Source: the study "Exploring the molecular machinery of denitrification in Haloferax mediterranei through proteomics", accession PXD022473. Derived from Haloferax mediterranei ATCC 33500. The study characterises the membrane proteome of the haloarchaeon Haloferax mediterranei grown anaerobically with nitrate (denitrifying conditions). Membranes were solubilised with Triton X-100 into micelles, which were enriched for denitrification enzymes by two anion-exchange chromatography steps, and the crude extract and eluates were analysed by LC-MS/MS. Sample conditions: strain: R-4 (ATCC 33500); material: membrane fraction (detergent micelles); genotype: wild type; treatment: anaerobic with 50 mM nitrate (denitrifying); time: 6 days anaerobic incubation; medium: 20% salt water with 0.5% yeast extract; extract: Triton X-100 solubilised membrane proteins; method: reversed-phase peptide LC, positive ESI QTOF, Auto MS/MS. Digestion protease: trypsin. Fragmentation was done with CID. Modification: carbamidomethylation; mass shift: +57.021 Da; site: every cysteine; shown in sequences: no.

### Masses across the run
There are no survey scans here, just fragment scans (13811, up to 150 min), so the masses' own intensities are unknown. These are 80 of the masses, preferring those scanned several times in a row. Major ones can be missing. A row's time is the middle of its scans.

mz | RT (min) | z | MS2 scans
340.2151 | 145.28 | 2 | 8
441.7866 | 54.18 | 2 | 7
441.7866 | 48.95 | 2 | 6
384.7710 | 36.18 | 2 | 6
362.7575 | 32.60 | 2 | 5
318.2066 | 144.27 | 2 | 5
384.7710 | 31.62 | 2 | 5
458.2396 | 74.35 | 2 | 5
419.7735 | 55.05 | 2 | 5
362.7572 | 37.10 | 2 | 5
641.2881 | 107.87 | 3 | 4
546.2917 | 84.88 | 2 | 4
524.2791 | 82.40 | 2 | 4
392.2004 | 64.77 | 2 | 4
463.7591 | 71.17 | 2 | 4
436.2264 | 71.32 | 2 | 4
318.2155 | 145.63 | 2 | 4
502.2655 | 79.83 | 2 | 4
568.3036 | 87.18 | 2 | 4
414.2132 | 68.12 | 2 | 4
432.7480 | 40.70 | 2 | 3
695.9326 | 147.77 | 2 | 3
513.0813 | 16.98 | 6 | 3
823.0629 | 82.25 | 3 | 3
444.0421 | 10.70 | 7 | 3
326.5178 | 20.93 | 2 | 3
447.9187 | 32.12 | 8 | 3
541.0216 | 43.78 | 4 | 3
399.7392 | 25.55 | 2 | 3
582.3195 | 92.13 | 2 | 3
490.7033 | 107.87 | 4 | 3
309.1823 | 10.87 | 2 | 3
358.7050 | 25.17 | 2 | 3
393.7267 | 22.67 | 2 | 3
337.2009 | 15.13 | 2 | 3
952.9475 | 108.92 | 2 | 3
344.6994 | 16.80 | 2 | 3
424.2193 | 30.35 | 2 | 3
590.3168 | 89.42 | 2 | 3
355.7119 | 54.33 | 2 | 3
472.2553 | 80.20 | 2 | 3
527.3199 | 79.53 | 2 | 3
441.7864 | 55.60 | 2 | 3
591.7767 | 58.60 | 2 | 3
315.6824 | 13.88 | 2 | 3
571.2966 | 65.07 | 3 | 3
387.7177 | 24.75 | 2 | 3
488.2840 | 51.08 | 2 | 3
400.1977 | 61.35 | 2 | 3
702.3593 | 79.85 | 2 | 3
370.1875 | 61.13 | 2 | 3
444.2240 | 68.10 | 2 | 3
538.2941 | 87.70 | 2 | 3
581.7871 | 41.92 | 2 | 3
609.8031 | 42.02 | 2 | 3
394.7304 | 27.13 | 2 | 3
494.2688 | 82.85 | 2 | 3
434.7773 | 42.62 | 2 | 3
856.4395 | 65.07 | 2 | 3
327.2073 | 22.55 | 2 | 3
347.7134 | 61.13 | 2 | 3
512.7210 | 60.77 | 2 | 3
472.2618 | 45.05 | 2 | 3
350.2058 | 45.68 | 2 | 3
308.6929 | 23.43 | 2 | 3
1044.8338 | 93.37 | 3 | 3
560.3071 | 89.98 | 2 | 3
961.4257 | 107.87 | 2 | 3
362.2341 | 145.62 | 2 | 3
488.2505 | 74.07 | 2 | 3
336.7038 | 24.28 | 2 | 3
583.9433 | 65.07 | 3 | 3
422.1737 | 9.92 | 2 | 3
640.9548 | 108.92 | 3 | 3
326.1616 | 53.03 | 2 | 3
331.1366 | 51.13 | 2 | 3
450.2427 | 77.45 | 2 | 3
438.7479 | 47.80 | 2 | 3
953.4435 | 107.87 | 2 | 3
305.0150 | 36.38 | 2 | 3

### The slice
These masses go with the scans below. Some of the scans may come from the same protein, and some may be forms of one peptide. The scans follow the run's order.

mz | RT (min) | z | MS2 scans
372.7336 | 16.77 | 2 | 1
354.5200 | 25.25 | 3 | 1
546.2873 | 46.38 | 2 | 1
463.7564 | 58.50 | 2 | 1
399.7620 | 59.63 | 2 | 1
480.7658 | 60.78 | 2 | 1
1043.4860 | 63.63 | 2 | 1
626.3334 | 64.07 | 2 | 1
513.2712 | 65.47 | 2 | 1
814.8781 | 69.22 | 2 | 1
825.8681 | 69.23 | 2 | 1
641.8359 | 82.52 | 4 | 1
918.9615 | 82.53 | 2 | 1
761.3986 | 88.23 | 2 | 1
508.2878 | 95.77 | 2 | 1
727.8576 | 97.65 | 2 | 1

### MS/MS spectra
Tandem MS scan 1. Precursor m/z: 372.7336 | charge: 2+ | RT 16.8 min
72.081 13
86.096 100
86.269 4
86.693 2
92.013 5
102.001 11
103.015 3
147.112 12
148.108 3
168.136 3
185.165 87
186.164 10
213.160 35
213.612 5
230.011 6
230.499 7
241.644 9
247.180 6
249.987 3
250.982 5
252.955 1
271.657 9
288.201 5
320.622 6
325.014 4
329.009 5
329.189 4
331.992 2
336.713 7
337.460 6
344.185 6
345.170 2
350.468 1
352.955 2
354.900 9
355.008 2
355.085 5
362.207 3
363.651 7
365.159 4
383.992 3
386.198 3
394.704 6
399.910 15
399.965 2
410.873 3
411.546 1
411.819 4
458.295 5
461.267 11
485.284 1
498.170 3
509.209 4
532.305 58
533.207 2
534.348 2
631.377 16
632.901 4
Annotation: 147.112 (y1) | 362.207 (y3) | 461.267 (y4) | 532.305 (y5) | 631.377 (y6) | 213.160 (b2) | 345.170 (y3-NH3) | 185.165 (a2) | 72.081 (imm. V) | 86.096 (imm. L/I)
Possible identities:
- IVAVNTK: 70%

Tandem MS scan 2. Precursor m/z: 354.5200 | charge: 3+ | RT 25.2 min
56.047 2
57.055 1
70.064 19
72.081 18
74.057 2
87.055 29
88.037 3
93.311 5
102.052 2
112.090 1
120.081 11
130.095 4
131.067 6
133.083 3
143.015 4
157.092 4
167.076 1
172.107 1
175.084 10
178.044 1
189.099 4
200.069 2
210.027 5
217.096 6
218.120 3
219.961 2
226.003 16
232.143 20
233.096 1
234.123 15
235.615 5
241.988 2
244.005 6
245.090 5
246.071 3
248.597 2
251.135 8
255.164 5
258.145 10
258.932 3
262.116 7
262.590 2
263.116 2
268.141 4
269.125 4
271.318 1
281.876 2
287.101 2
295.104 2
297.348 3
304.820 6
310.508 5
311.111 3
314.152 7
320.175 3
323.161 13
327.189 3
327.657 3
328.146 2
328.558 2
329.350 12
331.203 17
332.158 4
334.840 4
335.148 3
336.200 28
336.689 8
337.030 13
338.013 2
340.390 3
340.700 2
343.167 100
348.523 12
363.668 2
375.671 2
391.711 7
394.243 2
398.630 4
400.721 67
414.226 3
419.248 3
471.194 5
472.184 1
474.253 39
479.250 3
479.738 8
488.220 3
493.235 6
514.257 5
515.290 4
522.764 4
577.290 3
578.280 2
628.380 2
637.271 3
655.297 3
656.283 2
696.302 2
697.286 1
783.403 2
Annotation: 232.143 (y2) | 331.203 (y3) | 515.290 (y5) | 258.145 (y5 2+) | 336.200 (y6 2+) | 400.721 (y7 2+) | 474.253 (y8 2+) | 262.116 (b2) | 327.189 (y6-H2O 2+) | 783.403 (y7-NH3) | 391.711 (y7-H2O 2+) | 245.090 (b2-NH3) | 314.152 (b5-NH3 2+) | 87.055 (a1) | 234.123 (a2) | 348.523 (precursor-H2O 3+) | 70.064 (imm. P) | 72.081 (imm. V) | 120.081 (imm. F)
Possible identities:
- NFERPSVGR: 99%

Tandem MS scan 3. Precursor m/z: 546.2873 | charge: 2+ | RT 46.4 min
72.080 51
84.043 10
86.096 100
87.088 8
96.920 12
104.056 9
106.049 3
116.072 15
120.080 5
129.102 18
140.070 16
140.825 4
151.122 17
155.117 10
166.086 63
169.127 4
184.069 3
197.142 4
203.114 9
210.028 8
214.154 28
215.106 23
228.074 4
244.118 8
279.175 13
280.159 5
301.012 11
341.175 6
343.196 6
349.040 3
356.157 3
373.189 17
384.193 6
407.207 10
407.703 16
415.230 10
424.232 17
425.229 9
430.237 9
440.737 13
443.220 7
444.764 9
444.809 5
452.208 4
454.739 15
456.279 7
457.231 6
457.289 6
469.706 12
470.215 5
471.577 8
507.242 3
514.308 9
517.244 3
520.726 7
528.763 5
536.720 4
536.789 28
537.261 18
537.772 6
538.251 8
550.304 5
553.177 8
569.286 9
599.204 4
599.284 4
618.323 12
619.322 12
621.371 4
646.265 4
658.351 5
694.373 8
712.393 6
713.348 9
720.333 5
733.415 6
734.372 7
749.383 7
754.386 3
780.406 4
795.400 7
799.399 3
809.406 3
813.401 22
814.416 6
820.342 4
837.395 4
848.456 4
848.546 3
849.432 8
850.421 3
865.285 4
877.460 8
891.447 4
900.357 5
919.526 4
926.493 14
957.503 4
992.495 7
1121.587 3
Annotation: 166.086 (y1) | 279.175 (y2) | 749.383 (y7) | 992.495 (y9) | 215.106 (b2) | 343.196 (b3) | 813.401 (b8) | 407.207 (b8 2+) | 926.493 (b9) | 430.237 (y8-H2O 2+) | 550.304 (b5-H2O) | 795.400 (b8-H2O) | 454.739 (b9-H2O 2+) | 537.772 (precursor-NH3 2+) | 72.080 (imm. V) | 84.043 (imm. Q-NH3) | 86.096 (imm. L/I) | 120.080 (imm. F)
Possible identities:
- VDKPQSGTLF: 95%

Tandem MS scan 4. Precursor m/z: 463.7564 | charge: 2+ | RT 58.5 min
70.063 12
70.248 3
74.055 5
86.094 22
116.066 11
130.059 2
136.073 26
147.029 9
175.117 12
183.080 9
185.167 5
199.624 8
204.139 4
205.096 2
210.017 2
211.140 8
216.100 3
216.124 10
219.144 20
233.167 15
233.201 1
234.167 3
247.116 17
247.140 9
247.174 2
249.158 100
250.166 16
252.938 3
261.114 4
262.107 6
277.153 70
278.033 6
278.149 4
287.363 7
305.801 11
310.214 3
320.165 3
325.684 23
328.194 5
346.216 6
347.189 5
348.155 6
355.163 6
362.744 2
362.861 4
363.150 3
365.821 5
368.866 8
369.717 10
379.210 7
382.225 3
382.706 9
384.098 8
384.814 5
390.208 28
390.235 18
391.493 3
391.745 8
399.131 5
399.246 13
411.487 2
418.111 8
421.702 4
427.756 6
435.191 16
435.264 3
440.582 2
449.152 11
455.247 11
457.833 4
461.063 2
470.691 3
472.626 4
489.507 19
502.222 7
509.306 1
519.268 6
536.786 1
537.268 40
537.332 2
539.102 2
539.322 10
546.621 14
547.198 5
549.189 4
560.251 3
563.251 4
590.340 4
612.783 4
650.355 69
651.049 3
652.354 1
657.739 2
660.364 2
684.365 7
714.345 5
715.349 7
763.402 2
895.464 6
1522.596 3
Annotation: 175.117 (y1) | 390.208 (y4) | 537.268 (y5) | 650.355 (y6) | 325.684 (y6 2+) | 382.225 (y7 2+) | 277.153 (b2) | 390.235 (b3) | 519.268 (y5-H2O) | 249.158 (a2) | 455.247 (precursor-NH3 2+) | 205.096 (int. FG) | 86.094 (imm. L/I) | 136.073 (imm. Y)
Possible identities:
- YILFGGTR: 95%

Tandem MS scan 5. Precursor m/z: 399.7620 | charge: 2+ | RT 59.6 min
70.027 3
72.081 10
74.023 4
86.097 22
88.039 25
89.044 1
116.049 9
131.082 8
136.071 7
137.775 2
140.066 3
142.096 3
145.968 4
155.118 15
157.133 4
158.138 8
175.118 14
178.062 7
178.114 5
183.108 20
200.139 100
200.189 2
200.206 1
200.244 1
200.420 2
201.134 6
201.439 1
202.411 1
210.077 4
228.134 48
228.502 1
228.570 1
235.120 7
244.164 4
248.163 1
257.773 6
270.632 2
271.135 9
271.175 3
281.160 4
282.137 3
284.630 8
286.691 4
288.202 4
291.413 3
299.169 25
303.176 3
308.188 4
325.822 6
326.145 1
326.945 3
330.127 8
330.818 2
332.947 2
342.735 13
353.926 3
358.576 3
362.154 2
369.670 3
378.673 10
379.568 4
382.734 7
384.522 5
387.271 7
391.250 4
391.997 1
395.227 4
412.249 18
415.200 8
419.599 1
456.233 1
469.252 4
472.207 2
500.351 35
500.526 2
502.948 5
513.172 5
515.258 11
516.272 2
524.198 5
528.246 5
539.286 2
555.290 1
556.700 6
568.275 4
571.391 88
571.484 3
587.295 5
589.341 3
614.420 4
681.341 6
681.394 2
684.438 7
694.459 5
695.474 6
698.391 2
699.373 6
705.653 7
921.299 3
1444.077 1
Annotation: 175.118 (y1) | 288.202 (y2) | 387.271 (y3) | 500.351 (y4) | 571.391 (y5) | 228.134 (b2) | 299.169 (b3) | 412.249 (b4) | 281.160 (b3-H2O) | 395.227 (b4-NH3) | 200.139 (a2) | 271.175 (a3) | 391.250 (precursor-NH3 2+) | 72.081 (imm. V) | 86.097 (imm. L/I)
Possible identities:
- NLALVLR: 98%

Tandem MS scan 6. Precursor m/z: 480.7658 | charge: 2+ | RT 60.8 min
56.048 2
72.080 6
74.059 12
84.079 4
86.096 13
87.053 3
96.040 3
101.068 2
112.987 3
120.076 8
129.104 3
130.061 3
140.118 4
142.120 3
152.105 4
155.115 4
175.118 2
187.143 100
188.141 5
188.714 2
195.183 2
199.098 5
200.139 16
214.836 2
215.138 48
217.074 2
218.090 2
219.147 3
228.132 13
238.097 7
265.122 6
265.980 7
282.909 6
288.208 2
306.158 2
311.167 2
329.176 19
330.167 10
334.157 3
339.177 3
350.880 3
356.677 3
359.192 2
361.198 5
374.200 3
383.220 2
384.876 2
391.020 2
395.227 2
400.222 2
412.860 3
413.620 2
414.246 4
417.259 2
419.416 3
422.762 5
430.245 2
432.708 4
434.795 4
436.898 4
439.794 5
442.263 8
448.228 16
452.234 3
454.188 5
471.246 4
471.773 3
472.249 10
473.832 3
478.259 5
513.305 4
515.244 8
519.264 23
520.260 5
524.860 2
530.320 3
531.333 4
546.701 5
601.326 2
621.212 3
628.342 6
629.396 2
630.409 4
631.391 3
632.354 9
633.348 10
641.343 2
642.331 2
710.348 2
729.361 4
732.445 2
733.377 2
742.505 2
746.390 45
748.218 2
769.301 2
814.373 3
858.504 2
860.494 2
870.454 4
Annotation: 175.118 (y1) | 361.198 (y2) | 448.228 (y3) | 519.264 (y4) | 632.354 (y5) | 746.390 (y6) | 430.245 (y7 2+) | 215.138 (b2) | 329.176 (b3) | 442.263 (b4) | 513.305 (b5) | 729.361 (y6-NH3) | 311.167 (b3-H2O) | 74.059 (a1) | 187.143 (a2) | 472.249 (precursor-NH3 2+) | 200.139 (int. LN-CO) | 228.132 (int. LN) | 86.096 (imm. L/I)
Possible identities:
- TLNLASWR: 99%

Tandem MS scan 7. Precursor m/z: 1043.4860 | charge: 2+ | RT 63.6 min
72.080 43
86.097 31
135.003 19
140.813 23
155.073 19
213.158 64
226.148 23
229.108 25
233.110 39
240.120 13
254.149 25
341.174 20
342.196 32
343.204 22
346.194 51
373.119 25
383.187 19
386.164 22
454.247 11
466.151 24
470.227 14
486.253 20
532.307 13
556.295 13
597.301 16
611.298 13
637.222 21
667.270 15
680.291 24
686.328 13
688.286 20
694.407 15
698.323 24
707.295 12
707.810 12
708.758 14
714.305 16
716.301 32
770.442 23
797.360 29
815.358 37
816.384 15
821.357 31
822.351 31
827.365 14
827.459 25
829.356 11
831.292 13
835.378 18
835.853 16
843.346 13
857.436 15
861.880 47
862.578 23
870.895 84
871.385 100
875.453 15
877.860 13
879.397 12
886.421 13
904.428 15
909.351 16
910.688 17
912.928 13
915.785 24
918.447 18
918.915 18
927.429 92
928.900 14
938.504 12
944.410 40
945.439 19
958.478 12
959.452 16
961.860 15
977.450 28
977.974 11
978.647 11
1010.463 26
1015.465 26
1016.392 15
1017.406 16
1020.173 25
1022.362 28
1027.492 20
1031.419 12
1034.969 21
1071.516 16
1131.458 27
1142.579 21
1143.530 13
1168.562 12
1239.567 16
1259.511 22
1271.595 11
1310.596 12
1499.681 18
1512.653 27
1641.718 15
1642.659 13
Annotation: 233.110 (y2) | 346.194 (y3) | 770.442 (y7) | 827.459 (y8) | 1071.516 (y10) | 1142.579 (y11) | 1271.595 (y12) | 716.301 (b6) | 944.410 (b8) | 1015.465 (b9) | 1259.511 (b11) | 707.295 (b13 2+) | 1512.653 (b14) | 1641.718 (b15) | 821.357 (b15 2+) | 870.895 (b16 2+) | 927.429 (b17 2+) | 556.295 (y5-H2O) | 797.360 (b7-H2O) | 861.880 (b16-H2O 2+) | 918.447 (b17-H2O 2+) | 918.915 (b17-NH3 2+) | 1034.969 (precursor-NH3 2+) | 254.149 (int. GPV) | 486.253 (int. KEEV) | 72.080 (imm. V) | 86.097 (imm. L/I)
Possible identities:
- AEEKEEVEADEGPVEVIVD: 99%

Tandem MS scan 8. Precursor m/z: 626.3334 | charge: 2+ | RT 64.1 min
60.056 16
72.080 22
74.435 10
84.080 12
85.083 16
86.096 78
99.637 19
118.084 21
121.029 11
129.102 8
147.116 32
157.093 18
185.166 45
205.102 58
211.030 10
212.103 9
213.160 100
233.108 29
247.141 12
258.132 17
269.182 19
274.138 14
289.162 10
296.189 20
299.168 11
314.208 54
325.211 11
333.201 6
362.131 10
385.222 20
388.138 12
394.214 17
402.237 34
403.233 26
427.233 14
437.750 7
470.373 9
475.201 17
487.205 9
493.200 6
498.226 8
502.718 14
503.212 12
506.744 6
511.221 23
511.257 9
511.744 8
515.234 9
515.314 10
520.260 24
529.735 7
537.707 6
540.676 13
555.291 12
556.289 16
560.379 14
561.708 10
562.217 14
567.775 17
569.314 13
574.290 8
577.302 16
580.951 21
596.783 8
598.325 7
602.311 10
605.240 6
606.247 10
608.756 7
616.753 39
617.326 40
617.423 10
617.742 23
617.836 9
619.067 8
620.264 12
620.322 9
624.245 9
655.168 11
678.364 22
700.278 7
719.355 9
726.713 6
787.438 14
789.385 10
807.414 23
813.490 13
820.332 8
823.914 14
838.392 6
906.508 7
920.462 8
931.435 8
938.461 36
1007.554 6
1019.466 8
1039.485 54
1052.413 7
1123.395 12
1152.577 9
Annotation: 402.237 (y4) | 515.314 (y5) | 807.414 (y7) | 938.461 (y8) | 520.260 (y9 2+) | 1152.577 (y10) | 213.160 (b2) | 314.208 (b3) | 574.290 (b5) | 129.102 (y1-H2O) | 920.462 (y8-H2O) | 511.257 (y9-H2O 2+) | 511.744 (y9-NH3 2+) | 427.233 (b4-H2O) | 556.289 (b5-H2O) | 719.355 (b6-H2O) | 185.166 (a2) | 617.326 (precursor-H2O 2+) | 72.080 (imm. V) | 84.080 (imm. K-NH3) | 86.096 (imm. L/I)
Possible identities:
- VLTMEYLPGTK: 99%

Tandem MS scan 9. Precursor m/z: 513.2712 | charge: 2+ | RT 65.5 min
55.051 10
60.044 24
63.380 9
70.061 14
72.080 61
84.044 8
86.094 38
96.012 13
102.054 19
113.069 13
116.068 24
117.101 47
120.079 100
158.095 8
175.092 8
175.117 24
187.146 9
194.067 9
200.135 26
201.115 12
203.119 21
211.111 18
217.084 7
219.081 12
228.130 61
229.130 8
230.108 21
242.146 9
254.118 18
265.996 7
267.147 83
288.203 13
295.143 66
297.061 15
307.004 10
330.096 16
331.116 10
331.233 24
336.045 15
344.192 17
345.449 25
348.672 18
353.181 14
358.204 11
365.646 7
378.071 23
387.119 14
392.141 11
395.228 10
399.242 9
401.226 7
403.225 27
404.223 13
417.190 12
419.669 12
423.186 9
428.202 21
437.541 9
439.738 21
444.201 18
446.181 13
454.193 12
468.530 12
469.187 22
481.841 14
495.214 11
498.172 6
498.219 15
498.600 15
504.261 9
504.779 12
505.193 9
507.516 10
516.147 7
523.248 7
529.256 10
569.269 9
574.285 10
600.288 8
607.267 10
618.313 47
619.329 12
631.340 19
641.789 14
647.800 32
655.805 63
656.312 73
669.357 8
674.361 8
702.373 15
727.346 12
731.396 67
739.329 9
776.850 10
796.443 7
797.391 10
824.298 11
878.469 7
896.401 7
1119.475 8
Annotation: 175.117 (y1) | 288.203 (y2) | 403.225 (y3) | 618.313 (y5) | 731.396 (y6) | 878.469 (y7) | 439.738 (y7 2+) | 295.143 (b2) | 158.095 (y1-NH3) | 267.147 (a2) | 504.261 (precursor-H2O 2+) | 60.044 (imm. S) | 84.044 (imm. Q-NH3) | 86.094 (imm. L/I) | 120.079 (imm. F)
Possible identities:
- FFLQSDLR: 99%

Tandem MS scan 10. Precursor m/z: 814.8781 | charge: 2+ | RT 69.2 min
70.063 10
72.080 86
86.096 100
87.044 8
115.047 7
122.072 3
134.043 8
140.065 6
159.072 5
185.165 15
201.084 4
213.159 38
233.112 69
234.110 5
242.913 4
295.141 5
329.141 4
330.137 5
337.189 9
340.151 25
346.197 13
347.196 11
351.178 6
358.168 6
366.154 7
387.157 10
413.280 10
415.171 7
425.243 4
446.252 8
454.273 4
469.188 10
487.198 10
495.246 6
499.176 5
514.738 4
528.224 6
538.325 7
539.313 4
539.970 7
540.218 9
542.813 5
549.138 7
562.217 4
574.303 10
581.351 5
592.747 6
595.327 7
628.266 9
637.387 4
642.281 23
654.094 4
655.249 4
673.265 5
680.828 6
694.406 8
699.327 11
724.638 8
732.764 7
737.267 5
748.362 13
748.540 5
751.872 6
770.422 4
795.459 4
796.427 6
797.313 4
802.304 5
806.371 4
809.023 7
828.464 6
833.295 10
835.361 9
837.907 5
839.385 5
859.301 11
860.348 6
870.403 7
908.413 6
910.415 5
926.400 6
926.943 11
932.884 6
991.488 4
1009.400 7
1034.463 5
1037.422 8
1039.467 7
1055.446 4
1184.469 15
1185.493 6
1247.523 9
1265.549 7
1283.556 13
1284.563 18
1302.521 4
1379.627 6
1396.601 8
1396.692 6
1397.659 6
Against scan 7, the neutral mass is about 457.22 Da lighter. The peaks in common include scan 7's y2 and y3. Shifted by that mass: that scan's b8 to 487.198 (b4 here), b11 to 802.304 (b7 here), b14 to 1055.446 (b10 here).
Annotation: 134.043 (y1) | 233.112 (y2) | 346.197 (y3) | 574.303 (y5) | 770.422 (y7) | 487.198 (b4) | 673.265 (b6) | 802.304 (b7) | 1055.446 (b10) | 1184.469 (b11) | 1283.556 (b12) | 340.151 (b3-H2O) | 469.188 (b4-H2O) | 540.218 (b5-H2O) | 655.249 (b6-H2O) | 1037.422 (b10-H2O) | 1265.549 (b12-H2O) | 806.371 (precursor-NH3 2+) | 185.165 (int. VI-CO) | 201.084 (int. EA) | 213.159 (int. VI) | 637.387 (int. PVEVIV) | 70.063 (imm. P) | 72.080 (imm. V) | 86.096 (imm. L/I) | 1284.563 (b12 isotope)
Possible identities:
- EEVEADEGPVEVIVD: 99%

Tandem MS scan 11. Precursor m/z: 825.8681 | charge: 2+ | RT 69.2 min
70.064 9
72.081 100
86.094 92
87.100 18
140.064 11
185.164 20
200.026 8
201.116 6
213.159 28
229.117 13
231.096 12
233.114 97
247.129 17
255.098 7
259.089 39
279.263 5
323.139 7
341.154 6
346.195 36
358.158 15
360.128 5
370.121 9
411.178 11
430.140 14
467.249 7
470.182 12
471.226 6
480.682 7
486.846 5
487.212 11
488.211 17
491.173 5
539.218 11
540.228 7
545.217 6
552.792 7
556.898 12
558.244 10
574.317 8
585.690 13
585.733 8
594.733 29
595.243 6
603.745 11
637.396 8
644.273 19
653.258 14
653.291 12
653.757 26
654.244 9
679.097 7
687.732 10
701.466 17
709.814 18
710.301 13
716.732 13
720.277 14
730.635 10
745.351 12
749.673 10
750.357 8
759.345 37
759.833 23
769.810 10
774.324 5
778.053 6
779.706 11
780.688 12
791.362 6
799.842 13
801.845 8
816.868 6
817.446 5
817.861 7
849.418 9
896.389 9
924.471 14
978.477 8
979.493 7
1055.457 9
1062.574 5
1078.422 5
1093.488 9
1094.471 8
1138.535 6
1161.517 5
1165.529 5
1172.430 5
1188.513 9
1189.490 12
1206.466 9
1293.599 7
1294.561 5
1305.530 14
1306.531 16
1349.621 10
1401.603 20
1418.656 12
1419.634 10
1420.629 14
Relative to scan 10, this peptide measures about 21.98 Da heavier. Recurring here: that scan's b10, y2 and y3. Moved by the same mass: scan 10's b11 to 1206.466, b12 to 1305.530.
Annotation: 233.114 (y2) | 346.195 (y3) | 849.418 (y8) | 978.477 (y9) | 1093.488 (y10) | 1293.599 (y12) | 259.089 (b2) | 358.158 (b3) | 487.212 (b4) | 558.244 (b5) | 1055.457 (b10) | 1206.466 (b11) | 1305.530 (b12) | 1418.656 (b13) | 540.228 (b5-H2O) | 231.096 (a2) | 816.868 (precursor-H2O 2+) | 70.064 (imm. P) | 72.081 (imm. V) | 86.094 (imm. L/I) | 1306.531 (b12 isotope)
Possible identities:
- EEVEADEGPVEVIVD and a sodium ion in place of a proton (+21.982 Da), position not fixed by the fragments: 90%

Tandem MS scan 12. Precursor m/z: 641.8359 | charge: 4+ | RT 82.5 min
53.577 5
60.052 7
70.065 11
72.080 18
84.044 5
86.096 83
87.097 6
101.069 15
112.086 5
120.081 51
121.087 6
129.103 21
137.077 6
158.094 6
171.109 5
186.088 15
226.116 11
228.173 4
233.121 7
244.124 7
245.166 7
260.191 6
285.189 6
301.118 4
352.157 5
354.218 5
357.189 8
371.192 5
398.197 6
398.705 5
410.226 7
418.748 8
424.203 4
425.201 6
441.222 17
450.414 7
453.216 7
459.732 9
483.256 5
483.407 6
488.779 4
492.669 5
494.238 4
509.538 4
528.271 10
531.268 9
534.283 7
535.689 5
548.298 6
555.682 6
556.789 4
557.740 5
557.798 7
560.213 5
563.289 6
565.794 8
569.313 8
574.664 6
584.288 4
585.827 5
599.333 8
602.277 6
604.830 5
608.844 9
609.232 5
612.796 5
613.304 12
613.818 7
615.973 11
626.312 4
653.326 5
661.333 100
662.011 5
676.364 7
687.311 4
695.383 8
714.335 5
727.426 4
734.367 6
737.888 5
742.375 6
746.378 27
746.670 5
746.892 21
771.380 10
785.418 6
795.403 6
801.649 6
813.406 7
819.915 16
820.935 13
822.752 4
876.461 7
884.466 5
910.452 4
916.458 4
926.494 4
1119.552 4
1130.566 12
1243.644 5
Annotation: 531.268 (y9 2+) | 612.796 (y10 2+) | 661.333 (y11 2+) | 441.222 (y11 3+) | 746.378 (y13 2+) | 819.915 (y14 2+) | 876.461 (y15 2+) | 813.406 (b8) | 926.494 (b9) | 1130.566 (b11) | 565.794 (b11 2+) | 1243.644 (b12) | 158.094 (y1-NH3) | 737.888 (y13-NH3 2+) | 795.403 (b8-H2O) | 398.197 (b8-H2O 2+) | 528.271 (b10-H2O 2+) | 556.789 (b11-H2O 2+) | 613.818 (b12-NH3 2+) | 171.109 (int. GI) | 226.116 (int. PQ) | 70.065 (imm. P) | 72.080 (imm. V) | 84.044 (imm. E-H2O) | 86.096 (imm. L/I) | 101.069 (imm. Q) | 112.086 (imm. R-NH3) | 120.081 (imm. F)
Possible identities:
- VDKPQSGTLFGIPYNFERPSVGR: 90%

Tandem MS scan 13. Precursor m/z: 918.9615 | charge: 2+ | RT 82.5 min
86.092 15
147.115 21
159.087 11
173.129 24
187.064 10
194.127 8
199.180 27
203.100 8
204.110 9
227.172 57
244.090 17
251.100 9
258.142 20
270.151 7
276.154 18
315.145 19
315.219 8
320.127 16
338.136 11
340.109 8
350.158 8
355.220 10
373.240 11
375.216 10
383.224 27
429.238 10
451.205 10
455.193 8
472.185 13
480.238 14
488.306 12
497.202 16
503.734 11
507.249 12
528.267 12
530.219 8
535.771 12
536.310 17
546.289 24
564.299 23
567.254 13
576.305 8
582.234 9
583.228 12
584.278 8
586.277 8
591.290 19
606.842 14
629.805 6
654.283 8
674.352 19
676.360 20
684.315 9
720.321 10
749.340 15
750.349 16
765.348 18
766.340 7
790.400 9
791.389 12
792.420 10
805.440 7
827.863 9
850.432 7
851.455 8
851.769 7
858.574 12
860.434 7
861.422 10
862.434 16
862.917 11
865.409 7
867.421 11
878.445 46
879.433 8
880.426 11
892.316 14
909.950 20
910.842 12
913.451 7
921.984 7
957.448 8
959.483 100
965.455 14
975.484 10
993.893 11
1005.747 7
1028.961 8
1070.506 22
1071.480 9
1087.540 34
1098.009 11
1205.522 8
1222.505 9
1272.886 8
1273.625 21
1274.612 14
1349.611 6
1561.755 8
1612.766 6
Annotation: 147.115 (y1) | 276.154 (y2) | 375.216 (y3) | 488.306 (y4) | 676.360 (y6) | 862.434 (y8) | 959.483 (y9) | 480.238 (y9 2+) | 1087.540 (y10) | 1273.625 (y11) | 227.172 (b2) | 564.299 (b5) | 878.445 (b7) | 975.484 (b8) | 1349.611 (b12) | 1561.755 (b14) | 258.142 (y2-H2O) | 1070.506 (y10-NH3) | 535.771 (y10-NH3 2+) | 383.224 (b4-H2O) | 546.289 (b5-H2O) | 860.434 (b7-H2O) | 861.422 (b7-NH3) | 199.180 (a2) | 909.950 (precursor-H2O 2+) | 244.090 (int. GEG) | 251.100 (int. SY) | 315.145 (int. WQ) | 338.136 (int. SSY) | 472.185 (int. PGEGM)
Possible identities:
- LLSSYWQPGEGMLVEK: 99%

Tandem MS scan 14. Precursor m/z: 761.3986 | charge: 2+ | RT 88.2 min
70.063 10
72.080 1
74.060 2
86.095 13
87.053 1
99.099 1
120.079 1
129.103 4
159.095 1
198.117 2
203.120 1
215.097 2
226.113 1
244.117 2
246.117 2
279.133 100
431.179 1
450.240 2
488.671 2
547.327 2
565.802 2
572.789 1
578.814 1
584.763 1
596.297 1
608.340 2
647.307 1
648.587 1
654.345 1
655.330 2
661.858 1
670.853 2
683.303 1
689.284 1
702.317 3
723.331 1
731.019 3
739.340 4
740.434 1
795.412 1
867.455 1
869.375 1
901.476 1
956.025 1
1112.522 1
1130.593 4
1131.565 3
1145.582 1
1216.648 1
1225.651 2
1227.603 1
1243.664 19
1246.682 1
Annotation: 279.133 (y2) | 596.297 (y5) | 867.455 (y8) | 654.345 (y12 2+) | 655.330 (b6) | 1130.593 (b11) | 565.802 (b11 2+) | 1243.664 (b12) | 670.853 (b13 2+) | 795.412 (b8-H2O) | 1225.651 (b12-H2O) | 661.858 (b13-H2O 2+) | 70.063 (imm. P) | 72.080 (imm. V) | 74.060 (imm. T) | 86.095 (imm. L/I) | 120.079 (imm. F)
Possible identities:
- VDKPQSGTLFGIPY: 60%

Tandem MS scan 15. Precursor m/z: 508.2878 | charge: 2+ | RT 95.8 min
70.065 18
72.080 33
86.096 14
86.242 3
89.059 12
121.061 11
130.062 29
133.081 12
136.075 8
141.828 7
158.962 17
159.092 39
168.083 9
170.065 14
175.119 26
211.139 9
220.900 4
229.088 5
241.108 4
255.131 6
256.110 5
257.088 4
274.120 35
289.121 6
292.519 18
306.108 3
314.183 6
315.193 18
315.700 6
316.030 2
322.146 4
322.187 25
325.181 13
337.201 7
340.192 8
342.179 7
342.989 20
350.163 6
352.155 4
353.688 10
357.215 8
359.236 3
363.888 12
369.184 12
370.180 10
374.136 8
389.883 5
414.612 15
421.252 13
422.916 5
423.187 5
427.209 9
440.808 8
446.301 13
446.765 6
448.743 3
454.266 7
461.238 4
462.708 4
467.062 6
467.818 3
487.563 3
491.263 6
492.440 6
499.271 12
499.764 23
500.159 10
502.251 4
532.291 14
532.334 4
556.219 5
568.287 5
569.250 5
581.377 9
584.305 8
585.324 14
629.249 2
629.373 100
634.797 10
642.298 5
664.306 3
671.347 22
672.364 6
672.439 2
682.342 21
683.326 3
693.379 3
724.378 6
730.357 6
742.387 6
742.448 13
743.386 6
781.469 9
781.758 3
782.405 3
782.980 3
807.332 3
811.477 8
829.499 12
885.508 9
Annotation: 175.119 (y1) | 532.334 (y4) | 629.373 (y5) | 315.193 (y5 2+) | 829.499 (y7) | 274.120 (b2) | 811.477 (y7-H2O) | 256.110 (b2-H2O) | 70.065 (imm. P) | 86.096 (imm. L/I) | 159.092 (imm. W)
Possible identities:
- WSLPLLMR: 65%

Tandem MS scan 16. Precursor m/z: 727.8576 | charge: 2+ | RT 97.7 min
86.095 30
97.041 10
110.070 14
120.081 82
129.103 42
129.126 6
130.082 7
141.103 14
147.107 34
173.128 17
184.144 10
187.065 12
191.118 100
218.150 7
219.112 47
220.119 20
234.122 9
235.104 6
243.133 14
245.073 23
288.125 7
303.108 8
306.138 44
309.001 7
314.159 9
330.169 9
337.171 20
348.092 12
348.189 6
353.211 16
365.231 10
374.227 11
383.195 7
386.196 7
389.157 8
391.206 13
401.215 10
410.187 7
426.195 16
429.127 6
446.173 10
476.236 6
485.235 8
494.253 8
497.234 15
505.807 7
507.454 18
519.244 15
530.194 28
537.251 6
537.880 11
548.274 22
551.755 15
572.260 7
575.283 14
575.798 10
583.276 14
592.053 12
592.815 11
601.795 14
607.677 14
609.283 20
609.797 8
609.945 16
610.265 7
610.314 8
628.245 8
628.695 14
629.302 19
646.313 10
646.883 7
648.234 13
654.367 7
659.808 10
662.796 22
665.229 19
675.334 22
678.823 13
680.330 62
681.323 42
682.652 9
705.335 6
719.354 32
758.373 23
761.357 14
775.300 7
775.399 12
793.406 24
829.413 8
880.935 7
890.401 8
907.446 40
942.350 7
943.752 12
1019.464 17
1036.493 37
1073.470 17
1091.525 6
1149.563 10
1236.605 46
Annotation: 218.150 (y2) | 494.253 (y4) | 609.283 (y5) | 680.330 (y6) | 793.406 (y7) | 907.446 (y8) | 1036.493 (y9) | 1149.563 (y10) | 575.283 (y10 2+) | 1236.605 (y11) | 219.112 (b2) | 548.274 (b5) | 775.399 (b7) | 129.103 (y1-H2O) | 348.189 (y3-NH3) | 1019.464 (y9-NH3) | 609.797 (y11-H2O 2+) | 401.215 (b4-H2O) | 758.373 (b7-NH3) | 829.413 (b8-NH3) | 1073.470 (b10-NH3) | 191.118 (a2) | 719.354 (precursor-NH3 2+) | 235.104 (int. FS) | 243.133 (int. LE) | 86.095 (imm. L/I) | 120.081 (imm. F)
Possible identities:
- AFSLENLADEFAK: 99%

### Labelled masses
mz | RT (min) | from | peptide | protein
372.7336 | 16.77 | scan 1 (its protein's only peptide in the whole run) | IVAVNTK (uncertain) | HD domain-containing protein (I3R3S9), if the peptide is right (rests on one peptide)
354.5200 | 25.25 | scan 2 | NFERPSVGR | DUF5808 domain-containing protein (I3R618)
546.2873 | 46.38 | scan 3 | VDKPQSGTLF | DUF5808 domain-containing protein (I3R618)
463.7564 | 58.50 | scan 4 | YILFGGTR | ubiB
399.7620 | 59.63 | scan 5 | NLALVLR | ubiB
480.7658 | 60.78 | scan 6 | TLNLASWR | DUF5808 domain-containing protein (I3R618)
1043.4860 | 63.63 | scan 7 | AEEKEEVEADEGPVEVIVD | DUF5808 domain-containing protein (I3R618)
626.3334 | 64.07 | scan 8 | VLTMEYLPGTK | ubiB
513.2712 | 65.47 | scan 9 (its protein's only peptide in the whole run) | FFLQSDLR | dpg (rests on one peptide)
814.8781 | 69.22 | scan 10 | EEVEADEGPVEVIVD | DUF5808 domain-containing protein (I3R618)
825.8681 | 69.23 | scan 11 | EEVEADEGPVEVIVD plus a sodium ion in place of a proton (+21.982 Da), site not determined | DUF5808 domain-containing protein (I3R618)
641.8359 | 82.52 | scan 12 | VDKPQSGTLFGIPYNFERPSVGR | DUF5808 domain-containing protein (I3R618)
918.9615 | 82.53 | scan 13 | LLSSYWQPGEGMLVEK | DUF5808 domain-containing protein (I3R618)
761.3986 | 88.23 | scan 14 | VDKPQSGTLFGIPY (uncertain) | DUF5808 domain-containing protein (I3R618), if the peptide is right
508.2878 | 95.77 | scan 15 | WSLPLLMR (uncertain) | ubiB, if the peptide is right
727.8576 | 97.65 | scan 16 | AFSLENLADEFAK | ubiB

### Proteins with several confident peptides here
- Scans 2, 3, 6, 7, 10, 11, 12 and 13: 7 peptides of DUF5808 domain-containing protein (HFX_1985, I3R618). These scans cover residues 2-40, 47-54 and 73-91 of its 91 residues. Scan 14 may belong here too.
- Scans 4, 5, 8 and 16: 4 peptides of AarF/ABC1/UbiB kinase family protein (ubiB, I3R6Y9). These scans cover residues 34-41, 180-192, 234-244 and 391-397 of its 558 residues. Scan 15 may belong here too.